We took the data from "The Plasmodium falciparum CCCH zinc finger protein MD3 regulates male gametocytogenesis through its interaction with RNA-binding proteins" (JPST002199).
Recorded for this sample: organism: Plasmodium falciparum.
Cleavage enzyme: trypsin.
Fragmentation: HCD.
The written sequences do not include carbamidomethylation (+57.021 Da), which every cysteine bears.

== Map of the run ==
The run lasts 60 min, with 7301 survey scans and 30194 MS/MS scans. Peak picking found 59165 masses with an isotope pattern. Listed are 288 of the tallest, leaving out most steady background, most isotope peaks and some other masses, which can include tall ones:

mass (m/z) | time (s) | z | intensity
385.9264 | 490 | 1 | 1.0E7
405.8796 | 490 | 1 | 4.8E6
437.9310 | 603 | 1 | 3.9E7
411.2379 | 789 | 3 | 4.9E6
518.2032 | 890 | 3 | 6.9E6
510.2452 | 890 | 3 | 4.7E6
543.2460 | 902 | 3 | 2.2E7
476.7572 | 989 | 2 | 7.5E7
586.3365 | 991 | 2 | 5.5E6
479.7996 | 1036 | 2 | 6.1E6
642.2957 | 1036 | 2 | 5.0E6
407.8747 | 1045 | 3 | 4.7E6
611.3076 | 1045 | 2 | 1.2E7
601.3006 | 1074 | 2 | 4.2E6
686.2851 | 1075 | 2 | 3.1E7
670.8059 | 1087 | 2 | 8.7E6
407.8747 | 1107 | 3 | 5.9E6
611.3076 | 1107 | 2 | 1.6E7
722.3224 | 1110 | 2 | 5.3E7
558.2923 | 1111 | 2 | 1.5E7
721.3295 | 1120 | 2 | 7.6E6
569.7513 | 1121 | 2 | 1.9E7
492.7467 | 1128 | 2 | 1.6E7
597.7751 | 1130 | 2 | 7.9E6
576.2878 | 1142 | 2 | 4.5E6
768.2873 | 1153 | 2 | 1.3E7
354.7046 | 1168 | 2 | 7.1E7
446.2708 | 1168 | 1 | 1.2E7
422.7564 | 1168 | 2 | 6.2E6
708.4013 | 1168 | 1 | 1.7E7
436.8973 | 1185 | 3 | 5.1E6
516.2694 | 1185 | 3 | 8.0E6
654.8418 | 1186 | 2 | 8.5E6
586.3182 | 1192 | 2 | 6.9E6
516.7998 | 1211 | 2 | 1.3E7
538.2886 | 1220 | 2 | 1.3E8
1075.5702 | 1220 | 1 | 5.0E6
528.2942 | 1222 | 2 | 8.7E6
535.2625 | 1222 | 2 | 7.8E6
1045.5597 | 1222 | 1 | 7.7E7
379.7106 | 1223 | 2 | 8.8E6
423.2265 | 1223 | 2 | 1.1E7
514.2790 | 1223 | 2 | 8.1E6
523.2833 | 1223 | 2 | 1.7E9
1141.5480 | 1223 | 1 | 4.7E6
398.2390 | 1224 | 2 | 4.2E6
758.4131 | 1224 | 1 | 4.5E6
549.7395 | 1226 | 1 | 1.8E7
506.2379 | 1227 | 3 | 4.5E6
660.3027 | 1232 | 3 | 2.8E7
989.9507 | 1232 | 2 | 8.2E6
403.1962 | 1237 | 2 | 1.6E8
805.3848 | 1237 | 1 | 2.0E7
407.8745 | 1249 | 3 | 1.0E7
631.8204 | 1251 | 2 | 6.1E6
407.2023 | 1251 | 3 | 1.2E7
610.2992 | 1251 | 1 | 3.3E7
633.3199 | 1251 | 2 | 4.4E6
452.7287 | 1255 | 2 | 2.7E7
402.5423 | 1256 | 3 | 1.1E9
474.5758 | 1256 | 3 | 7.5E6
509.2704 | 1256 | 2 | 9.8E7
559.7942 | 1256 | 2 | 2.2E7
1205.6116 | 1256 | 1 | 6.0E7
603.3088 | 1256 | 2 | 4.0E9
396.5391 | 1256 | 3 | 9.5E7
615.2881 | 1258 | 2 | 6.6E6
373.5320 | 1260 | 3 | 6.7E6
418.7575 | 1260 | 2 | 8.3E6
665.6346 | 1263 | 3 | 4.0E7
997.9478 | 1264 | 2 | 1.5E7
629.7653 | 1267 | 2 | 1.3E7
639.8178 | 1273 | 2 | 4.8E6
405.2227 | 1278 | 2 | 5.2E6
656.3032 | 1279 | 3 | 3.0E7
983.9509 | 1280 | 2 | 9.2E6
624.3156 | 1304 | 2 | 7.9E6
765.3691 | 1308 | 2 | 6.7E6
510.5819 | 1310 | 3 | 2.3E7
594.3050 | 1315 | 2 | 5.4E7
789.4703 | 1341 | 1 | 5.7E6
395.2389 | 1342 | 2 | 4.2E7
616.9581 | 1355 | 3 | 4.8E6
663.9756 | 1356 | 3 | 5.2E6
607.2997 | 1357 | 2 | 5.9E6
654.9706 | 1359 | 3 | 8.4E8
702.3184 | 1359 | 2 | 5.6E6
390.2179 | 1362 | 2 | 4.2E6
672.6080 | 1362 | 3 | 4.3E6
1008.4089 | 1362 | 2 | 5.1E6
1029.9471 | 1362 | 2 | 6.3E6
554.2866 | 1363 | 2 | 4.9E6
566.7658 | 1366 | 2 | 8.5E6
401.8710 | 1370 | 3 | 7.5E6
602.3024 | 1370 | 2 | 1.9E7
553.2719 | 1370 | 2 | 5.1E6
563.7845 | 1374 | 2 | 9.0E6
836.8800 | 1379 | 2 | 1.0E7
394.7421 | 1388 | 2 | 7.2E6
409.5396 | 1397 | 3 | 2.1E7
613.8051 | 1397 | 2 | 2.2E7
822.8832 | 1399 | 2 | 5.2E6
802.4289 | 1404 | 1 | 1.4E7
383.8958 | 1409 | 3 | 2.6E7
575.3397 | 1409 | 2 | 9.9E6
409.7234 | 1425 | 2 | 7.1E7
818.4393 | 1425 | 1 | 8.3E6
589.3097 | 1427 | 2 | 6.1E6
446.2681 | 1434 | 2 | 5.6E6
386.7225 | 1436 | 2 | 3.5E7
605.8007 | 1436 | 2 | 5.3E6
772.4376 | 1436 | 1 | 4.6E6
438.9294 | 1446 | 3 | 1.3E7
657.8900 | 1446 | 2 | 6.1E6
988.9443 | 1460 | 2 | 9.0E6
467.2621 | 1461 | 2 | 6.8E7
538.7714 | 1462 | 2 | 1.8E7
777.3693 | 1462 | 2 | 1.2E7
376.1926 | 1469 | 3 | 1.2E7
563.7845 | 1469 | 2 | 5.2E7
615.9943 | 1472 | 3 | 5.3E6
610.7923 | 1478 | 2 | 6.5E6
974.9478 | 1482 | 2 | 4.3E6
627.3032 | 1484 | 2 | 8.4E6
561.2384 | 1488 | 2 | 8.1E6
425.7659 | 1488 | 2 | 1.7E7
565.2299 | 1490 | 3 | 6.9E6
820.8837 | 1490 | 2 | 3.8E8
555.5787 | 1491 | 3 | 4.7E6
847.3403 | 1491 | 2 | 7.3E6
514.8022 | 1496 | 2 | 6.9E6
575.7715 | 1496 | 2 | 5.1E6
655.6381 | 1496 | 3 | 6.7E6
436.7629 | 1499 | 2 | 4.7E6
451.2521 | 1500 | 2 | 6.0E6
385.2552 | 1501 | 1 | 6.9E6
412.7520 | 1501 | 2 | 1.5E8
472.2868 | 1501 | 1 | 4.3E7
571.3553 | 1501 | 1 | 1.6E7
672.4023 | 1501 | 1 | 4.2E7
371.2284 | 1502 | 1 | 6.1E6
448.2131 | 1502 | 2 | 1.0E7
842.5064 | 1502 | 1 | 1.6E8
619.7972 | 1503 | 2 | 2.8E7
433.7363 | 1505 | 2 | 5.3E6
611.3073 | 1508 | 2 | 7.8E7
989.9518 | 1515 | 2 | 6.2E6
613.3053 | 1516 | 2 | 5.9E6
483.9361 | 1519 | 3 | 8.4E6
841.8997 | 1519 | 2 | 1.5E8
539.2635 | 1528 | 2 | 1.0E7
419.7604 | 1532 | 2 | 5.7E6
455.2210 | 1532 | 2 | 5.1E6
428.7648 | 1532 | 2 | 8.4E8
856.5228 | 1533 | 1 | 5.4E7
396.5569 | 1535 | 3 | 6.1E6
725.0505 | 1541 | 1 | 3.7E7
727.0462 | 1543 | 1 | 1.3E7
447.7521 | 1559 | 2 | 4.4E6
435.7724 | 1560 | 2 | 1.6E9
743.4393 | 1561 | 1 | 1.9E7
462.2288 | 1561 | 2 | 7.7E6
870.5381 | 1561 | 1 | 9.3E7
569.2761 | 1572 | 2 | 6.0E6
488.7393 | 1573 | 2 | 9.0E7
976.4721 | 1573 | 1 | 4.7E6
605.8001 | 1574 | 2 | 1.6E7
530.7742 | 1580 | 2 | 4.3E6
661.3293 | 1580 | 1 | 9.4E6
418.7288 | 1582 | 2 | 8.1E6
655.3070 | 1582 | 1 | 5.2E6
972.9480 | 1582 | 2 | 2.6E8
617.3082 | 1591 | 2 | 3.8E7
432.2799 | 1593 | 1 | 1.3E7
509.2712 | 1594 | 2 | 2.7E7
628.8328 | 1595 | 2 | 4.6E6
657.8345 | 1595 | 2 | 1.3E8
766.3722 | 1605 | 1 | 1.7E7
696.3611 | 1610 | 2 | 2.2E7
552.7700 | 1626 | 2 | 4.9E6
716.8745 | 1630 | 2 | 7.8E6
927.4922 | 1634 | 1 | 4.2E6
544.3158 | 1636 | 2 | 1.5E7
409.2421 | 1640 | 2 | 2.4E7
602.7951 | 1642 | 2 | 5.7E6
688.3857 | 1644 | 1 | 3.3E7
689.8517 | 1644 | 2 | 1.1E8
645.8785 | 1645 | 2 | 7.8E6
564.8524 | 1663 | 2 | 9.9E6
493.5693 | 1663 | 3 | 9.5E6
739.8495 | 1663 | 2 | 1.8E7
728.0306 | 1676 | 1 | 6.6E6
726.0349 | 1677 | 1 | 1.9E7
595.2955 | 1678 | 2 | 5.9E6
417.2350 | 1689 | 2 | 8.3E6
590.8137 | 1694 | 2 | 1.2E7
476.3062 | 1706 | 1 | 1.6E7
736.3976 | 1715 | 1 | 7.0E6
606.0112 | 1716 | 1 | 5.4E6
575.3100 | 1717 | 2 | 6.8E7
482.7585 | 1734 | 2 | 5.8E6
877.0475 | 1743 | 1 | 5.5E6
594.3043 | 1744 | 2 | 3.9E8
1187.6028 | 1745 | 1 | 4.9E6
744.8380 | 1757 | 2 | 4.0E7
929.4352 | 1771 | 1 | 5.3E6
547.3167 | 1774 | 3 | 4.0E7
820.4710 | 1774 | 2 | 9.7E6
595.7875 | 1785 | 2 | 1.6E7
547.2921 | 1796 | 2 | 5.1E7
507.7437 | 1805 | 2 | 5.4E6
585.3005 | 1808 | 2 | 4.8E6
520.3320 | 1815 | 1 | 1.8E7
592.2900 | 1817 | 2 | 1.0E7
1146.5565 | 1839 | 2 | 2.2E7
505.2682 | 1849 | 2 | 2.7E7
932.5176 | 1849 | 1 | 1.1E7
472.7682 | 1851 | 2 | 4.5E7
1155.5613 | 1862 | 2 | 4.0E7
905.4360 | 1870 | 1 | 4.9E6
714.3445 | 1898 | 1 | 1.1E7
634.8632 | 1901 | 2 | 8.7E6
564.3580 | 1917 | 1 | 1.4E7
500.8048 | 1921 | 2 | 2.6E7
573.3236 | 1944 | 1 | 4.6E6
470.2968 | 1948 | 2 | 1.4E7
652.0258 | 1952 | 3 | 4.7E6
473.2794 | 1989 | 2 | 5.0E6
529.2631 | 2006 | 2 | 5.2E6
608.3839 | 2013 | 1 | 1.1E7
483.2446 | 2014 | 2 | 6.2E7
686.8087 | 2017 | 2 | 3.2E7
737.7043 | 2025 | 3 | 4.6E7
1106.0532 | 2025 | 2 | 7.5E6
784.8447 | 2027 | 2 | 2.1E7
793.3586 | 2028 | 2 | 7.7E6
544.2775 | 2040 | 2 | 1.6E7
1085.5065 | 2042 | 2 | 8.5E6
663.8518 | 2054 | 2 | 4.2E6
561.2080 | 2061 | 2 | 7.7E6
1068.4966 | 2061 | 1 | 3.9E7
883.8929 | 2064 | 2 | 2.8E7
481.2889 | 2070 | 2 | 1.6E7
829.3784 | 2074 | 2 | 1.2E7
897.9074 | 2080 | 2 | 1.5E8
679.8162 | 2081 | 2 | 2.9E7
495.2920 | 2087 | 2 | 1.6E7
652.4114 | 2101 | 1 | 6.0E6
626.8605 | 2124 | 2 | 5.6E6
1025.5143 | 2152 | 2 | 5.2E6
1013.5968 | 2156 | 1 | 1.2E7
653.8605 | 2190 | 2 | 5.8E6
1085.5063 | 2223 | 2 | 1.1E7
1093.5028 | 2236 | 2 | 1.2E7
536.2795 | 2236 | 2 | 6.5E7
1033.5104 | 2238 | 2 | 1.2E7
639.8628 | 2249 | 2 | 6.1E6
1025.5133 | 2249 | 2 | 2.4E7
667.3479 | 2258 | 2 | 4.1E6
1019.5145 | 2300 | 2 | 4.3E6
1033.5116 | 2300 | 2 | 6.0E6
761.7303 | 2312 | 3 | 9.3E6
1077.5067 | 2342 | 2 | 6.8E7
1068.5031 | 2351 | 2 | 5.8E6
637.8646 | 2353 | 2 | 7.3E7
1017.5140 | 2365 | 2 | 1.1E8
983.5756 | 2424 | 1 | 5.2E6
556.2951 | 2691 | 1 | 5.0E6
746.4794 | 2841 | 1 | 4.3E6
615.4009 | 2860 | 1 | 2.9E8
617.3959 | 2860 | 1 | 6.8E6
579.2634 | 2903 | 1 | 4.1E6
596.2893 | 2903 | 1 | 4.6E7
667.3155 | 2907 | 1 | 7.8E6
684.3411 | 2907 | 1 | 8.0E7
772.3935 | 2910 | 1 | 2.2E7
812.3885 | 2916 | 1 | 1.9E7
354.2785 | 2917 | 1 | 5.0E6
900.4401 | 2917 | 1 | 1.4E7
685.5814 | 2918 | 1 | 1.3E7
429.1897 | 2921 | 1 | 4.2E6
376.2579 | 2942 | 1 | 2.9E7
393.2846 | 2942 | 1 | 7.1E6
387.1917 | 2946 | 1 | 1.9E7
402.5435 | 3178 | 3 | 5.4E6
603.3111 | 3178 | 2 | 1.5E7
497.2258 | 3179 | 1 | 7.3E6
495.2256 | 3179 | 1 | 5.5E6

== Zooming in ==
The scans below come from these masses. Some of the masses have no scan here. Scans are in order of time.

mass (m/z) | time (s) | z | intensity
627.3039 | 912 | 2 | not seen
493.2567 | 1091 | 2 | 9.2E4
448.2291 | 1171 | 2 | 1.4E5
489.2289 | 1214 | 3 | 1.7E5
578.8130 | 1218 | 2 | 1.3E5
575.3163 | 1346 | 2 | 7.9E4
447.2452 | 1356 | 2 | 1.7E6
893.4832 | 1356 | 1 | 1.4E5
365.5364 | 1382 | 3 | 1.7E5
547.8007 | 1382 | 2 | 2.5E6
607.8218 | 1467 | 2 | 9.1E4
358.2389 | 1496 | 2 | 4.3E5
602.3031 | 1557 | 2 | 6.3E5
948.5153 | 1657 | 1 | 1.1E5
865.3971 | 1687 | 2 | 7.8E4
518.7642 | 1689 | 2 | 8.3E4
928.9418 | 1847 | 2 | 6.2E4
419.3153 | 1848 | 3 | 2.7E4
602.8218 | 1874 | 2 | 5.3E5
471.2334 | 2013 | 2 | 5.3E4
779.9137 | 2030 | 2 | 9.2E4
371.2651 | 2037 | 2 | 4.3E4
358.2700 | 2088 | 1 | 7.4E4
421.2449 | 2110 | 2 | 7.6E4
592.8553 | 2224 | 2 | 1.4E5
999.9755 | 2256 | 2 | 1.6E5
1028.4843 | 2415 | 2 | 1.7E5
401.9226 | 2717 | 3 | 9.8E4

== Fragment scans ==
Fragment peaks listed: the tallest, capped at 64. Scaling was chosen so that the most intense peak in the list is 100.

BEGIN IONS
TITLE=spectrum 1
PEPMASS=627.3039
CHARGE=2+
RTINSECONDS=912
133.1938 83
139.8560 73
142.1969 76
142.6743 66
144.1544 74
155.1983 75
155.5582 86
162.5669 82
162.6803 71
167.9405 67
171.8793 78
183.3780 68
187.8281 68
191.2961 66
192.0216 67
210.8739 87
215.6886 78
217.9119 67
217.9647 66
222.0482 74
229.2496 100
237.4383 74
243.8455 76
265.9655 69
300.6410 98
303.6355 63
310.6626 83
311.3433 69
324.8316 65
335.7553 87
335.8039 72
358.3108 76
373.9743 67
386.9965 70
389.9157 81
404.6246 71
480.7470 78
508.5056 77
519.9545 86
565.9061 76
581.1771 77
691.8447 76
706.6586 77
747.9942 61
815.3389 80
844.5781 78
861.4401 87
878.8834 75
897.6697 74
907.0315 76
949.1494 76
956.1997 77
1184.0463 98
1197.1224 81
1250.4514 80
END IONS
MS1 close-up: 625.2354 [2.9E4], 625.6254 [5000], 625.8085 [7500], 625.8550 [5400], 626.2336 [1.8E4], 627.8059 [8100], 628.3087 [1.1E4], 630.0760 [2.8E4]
Interpretation: not identified

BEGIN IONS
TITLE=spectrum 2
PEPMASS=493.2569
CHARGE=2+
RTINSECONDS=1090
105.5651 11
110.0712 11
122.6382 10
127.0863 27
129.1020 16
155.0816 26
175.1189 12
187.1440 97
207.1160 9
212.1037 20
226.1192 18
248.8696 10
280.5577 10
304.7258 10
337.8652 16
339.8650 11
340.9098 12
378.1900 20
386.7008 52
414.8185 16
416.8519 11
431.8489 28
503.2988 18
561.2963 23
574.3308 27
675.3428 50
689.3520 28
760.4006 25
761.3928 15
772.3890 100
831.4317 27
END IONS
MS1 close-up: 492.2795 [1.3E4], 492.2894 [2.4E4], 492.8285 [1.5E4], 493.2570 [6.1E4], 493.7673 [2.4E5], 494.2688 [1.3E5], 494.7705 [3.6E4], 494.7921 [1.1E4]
Interpretation: GPAADAGLTGR (confidence 99%)
Peak assignments: a2 = 127.0863; b2 = 155.0816; y1 = 175.1189; b3 = 226.1192; y5 = 503.2988; y6 = 574.3308; y7 = 689.3520; y8 = 760.4006; y9 = 831.4317

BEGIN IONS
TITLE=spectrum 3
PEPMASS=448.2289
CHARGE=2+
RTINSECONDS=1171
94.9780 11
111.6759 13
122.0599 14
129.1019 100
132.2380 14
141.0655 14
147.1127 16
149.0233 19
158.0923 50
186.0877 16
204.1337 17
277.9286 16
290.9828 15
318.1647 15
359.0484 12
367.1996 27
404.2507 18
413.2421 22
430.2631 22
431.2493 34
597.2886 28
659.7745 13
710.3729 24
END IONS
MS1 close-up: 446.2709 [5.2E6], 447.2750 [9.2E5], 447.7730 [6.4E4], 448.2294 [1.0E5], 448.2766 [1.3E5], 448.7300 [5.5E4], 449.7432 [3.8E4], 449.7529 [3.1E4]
Interpretation: NALTEYGK (confidence 99%)
Peak assignments: y1-H2O = 129.1019; y1 = 147.1127; a2 = 158.0923; b2 = 186.0877; y2 = 204.1337; y3 = 367.1996; y5 = 597.2886; y6 = 710.3729

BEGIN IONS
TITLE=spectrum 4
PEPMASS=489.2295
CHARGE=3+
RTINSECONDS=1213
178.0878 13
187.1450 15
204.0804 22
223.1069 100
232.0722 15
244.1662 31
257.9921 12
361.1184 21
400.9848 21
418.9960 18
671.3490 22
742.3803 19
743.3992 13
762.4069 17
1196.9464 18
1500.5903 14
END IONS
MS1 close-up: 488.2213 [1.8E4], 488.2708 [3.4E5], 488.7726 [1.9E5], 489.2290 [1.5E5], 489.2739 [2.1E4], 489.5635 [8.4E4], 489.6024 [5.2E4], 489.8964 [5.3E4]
Interpretation: unassigned

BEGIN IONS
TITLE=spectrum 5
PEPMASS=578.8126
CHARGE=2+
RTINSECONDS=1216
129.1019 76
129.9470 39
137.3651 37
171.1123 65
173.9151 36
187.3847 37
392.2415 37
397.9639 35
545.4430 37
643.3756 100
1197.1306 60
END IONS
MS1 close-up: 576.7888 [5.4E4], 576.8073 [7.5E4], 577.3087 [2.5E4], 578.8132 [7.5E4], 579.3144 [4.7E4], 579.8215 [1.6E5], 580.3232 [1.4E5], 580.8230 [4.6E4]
Interpretation: KSSPNPRSQR (confidence 60%)
Peak assignments: y5 = 643.3756

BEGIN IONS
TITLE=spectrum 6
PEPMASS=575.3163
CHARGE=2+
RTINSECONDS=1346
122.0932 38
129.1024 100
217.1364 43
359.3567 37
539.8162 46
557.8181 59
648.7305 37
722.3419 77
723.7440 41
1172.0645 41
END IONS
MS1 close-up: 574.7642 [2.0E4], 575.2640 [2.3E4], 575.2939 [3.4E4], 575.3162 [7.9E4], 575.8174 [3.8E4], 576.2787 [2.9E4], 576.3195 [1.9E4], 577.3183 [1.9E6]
Interpretation: KSVLPTDAYR (confidence 60%)
Peak assignments: y6 = 722.3419

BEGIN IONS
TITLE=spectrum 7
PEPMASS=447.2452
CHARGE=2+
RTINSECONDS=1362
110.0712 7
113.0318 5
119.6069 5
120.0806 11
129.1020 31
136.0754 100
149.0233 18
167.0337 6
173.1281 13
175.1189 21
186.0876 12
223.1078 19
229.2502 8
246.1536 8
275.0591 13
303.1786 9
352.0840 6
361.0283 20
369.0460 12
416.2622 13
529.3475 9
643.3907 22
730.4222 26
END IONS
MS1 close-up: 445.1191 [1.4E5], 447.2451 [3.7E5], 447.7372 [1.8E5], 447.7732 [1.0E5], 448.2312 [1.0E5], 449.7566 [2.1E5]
Interpretation: YSNILQR (confidence 99%)
Peak assignments: imm(Y) = 136.0754; y1 = 175.1189; a2 = 223.1078; y2 = 303.1786; y3 = 416.2622; y4 = 529.3475; y5 = 643.3907; y6 = 730.4222

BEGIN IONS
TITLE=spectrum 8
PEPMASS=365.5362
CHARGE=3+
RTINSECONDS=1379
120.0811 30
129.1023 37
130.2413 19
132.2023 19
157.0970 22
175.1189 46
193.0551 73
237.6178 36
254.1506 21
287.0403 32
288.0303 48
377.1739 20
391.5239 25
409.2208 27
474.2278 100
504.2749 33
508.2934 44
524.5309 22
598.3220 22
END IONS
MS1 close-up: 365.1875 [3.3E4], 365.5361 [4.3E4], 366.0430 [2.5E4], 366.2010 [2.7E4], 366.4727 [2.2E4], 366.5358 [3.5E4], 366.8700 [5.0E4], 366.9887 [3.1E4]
Interpretation: HGTLVLPSDR (confidence 99%)
Peak assignments: y1 = 175.1189; y4++ = 237.6178; y3 = 377.1739; b4 = 409.2208; y4 = 474.2278; b5 = 508.2934

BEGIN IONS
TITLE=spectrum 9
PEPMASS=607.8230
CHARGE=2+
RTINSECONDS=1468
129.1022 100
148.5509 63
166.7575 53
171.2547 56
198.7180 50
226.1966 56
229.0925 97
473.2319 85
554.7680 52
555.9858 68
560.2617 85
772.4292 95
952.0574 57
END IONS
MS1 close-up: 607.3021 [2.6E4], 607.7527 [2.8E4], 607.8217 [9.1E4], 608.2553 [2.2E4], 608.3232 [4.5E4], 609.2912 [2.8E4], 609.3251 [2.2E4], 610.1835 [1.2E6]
Interpretation: NNTLLVSPNDK (confidence 90%)
Peak assignments: y1-H2O = 129.1022; b2 = 229.0925; y4 = 473.2319; y5 = 560.2617; y7 = 772.4292

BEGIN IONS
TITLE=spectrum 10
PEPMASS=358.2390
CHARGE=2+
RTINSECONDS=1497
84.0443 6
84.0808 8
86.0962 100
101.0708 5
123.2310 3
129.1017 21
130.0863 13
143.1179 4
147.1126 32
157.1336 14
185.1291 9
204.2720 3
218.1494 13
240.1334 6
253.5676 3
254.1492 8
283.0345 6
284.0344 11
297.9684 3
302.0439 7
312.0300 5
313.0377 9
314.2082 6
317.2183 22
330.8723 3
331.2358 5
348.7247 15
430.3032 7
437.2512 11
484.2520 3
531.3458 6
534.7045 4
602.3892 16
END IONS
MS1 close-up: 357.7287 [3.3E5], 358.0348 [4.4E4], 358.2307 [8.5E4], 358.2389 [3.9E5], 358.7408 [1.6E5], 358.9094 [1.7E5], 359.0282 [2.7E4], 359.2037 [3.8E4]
Interpretation: unassigned

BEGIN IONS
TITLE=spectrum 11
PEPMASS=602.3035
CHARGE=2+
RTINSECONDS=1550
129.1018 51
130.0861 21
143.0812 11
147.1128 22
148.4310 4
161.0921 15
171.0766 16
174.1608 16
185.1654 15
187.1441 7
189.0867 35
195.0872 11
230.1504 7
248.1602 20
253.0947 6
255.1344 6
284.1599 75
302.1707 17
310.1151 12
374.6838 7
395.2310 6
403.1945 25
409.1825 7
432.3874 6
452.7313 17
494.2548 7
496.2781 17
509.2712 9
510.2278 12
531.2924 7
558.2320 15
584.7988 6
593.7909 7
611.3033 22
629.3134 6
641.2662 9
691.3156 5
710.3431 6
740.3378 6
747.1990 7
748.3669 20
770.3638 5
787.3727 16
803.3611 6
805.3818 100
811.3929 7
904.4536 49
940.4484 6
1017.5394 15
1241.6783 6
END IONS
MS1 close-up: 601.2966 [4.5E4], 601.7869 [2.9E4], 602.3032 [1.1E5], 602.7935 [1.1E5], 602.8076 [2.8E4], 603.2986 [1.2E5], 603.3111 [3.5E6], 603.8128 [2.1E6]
Interpretation: not identified

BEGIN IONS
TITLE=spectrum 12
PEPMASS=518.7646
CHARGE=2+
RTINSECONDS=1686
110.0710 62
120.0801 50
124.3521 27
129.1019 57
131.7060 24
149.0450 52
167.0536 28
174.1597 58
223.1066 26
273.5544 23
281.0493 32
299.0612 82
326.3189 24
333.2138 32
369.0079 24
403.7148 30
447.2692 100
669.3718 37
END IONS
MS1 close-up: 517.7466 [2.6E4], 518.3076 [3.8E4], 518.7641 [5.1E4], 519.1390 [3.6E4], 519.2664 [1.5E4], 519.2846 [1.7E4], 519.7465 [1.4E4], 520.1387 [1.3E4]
Interpretation: KMNTDSGRK (confidence 60%)
Peak assignments: y1-H2O = 129.1019; y4 = 447.2692

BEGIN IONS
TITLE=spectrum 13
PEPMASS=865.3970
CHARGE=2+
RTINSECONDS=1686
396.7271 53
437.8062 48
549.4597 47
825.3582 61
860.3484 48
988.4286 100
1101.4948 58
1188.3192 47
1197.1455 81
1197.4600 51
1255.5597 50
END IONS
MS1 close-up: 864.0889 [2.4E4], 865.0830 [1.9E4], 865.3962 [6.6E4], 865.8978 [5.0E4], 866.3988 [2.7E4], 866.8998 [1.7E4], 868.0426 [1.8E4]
Interpretation: ASLNGADIYSGCCTLK (confidence 60%)
Peak assignments: y7 = 825.3582; y8 = 988.4286; y9 = 1101.4948

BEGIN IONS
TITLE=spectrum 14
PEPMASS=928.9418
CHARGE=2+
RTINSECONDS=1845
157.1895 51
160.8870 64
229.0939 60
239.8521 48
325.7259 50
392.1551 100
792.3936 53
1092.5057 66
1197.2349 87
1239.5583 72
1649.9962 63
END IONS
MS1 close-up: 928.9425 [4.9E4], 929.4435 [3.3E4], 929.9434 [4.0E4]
Interpretation: NNYIIFGQDTAGSGQSGK (confidence 90%)
Peak assignments: b2 = 229.0939; b3 = 392.1551; y9 = 792.3936; y12 = 1092.5057; y13 = 1239.5583

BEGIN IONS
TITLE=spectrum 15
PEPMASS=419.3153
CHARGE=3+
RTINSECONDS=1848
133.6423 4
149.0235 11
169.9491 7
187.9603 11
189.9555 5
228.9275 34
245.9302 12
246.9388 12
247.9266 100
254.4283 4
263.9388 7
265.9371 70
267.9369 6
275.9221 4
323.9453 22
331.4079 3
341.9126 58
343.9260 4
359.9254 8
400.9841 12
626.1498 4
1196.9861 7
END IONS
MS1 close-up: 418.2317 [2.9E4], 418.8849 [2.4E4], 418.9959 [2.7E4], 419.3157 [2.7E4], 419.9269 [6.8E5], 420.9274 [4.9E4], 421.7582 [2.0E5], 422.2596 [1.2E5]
Interpretation: unknown

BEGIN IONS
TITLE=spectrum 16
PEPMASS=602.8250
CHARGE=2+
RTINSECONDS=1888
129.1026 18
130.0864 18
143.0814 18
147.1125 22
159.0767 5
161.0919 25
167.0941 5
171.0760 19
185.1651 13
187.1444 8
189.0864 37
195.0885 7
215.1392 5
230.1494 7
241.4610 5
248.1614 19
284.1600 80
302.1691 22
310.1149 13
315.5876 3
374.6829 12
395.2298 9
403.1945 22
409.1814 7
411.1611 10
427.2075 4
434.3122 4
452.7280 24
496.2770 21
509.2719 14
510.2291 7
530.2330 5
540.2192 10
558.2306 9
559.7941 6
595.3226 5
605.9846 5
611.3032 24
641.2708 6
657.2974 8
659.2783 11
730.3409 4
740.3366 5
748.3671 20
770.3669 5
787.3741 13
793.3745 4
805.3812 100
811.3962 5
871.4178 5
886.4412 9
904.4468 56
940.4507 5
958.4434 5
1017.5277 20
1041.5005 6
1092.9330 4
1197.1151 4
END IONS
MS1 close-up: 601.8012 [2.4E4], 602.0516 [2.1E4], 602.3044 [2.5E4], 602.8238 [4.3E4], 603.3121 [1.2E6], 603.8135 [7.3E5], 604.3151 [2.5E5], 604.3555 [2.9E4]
Interpretation: none found

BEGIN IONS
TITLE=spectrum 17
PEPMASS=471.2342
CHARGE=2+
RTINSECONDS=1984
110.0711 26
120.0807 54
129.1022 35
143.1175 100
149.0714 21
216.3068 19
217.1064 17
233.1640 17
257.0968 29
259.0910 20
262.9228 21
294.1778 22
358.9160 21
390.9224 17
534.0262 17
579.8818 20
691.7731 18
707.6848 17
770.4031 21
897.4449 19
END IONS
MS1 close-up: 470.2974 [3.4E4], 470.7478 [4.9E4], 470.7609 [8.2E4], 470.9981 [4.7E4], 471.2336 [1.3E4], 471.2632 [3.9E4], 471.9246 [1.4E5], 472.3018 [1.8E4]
Interpretation: unknown

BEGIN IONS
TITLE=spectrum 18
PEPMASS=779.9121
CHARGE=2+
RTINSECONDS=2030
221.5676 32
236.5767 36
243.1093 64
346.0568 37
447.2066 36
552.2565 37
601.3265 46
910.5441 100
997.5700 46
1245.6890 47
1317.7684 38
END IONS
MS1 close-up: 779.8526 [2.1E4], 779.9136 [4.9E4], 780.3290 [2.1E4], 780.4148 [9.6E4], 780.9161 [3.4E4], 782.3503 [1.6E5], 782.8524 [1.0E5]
Interpretation: NQATFSPIVTVEPR (confidence 90%)
Peak assignments: b2 = 243.1093; y5 = 601.3265; y8 = 910.5441; y9 = 997.5700; y11 = 1245.6890

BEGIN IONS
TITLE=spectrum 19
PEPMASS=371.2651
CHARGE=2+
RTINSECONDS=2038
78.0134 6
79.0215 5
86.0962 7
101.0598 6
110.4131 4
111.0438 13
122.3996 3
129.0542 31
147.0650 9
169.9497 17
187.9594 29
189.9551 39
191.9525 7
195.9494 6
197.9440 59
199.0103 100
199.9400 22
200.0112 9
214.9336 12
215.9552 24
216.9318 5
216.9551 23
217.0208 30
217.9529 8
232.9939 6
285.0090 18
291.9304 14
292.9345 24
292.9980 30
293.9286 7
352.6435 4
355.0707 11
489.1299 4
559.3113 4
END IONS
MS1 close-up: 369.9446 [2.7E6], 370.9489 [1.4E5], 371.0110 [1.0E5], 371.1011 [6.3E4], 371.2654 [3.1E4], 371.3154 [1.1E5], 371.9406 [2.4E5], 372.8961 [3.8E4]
Interpretation: no reliable match

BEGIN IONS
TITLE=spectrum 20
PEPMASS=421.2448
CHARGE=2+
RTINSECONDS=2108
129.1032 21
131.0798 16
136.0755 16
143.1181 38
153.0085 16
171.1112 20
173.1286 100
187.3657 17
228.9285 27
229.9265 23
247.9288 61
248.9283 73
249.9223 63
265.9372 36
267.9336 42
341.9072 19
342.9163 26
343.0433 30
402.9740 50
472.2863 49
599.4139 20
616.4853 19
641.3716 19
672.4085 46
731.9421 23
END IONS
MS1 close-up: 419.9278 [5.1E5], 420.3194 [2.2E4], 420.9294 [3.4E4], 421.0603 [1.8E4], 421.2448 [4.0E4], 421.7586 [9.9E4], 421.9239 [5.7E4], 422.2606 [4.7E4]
Interpretation: not identified

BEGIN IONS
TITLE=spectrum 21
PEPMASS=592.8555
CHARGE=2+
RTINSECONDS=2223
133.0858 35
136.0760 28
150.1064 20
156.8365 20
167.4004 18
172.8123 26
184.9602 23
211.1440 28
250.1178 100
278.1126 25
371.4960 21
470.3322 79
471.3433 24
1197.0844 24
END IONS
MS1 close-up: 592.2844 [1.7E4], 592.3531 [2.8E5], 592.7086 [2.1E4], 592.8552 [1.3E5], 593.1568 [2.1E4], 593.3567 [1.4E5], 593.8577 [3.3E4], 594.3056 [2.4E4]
Interpretation: NYVQPIPLLK (confidence 60%)
Peak assignments: imm(Y) = 136.0760; int(PI) = 211.1440; a2 = 250.1178; b2 = 278.1126; y4 = 470.3322

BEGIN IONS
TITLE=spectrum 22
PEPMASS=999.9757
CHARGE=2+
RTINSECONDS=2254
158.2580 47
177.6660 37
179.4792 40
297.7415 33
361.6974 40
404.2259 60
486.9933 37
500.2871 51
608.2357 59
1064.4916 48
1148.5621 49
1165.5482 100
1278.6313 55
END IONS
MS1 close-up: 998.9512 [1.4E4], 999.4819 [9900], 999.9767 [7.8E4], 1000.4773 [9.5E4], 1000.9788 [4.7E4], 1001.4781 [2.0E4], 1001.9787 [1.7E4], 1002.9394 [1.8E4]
Interpretation: NMSSTKRVCTILADSCR (confidence 90%)
Peak assignments: y5 = 608.2357; b9 = 1064.4916; b10 = 1165.5482; b11 = 1278.6313

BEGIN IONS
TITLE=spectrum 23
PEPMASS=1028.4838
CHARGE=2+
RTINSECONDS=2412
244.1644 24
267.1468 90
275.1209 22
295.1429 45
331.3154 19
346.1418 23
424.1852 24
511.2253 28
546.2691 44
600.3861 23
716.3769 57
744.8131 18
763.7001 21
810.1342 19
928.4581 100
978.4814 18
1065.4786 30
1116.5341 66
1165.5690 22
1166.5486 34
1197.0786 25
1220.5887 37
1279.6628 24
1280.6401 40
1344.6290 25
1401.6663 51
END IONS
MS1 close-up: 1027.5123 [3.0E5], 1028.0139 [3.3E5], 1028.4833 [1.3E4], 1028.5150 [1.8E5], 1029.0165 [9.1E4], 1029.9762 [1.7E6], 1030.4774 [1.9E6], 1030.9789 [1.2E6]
Interpretation: no reliable match

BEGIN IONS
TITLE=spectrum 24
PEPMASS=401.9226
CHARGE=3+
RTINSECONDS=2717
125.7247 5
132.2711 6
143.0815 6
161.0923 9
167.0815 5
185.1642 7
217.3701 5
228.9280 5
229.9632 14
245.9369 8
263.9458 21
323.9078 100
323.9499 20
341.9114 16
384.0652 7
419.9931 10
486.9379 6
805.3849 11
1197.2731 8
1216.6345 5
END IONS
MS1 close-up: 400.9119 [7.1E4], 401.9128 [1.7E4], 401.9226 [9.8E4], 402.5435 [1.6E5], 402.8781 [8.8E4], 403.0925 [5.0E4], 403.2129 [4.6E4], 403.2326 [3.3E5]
Interpretation: none found

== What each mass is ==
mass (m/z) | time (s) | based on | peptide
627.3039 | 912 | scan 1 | unlabelled
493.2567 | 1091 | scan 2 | GPAADAGLTGR
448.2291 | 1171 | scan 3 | NALTEYGK
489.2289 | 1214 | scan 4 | unlabelled
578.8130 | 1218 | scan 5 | KSSPNPRSQR (uncertain)
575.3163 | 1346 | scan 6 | KSVLPTDAYR (uncertain)
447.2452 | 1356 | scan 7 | YSNILQR
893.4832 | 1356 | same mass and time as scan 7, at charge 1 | YSNILQR
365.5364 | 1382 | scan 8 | HGTLVLPSDR
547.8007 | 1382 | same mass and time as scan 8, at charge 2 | HGTLVLPSDR
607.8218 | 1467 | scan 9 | NNTLLVSPNDK
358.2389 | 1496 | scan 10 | unlabelled
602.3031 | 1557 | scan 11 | unlabelled
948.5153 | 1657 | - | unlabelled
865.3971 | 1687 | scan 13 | ASLNGADIYSGCCTLK (uncertain)
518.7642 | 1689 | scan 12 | KMNTDSGRK (uncertain)
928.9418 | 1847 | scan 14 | NNYIIFGQDTAGSGQSGK
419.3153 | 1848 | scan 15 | unlabelled
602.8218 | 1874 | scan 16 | unlabelled
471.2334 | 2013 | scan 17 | unlabelled
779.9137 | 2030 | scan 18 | NQATFSPIVTVEPR
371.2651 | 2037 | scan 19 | unlabelled
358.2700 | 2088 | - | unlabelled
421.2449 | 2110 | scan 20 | unlabelled
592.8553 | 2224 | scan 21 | NYVQPIPLLK (uncertain)
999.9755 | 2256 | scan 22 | NMSSTKRVCTILADSCR
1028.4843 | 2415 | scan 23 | unlabelled
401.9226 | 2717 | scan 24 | unlabelled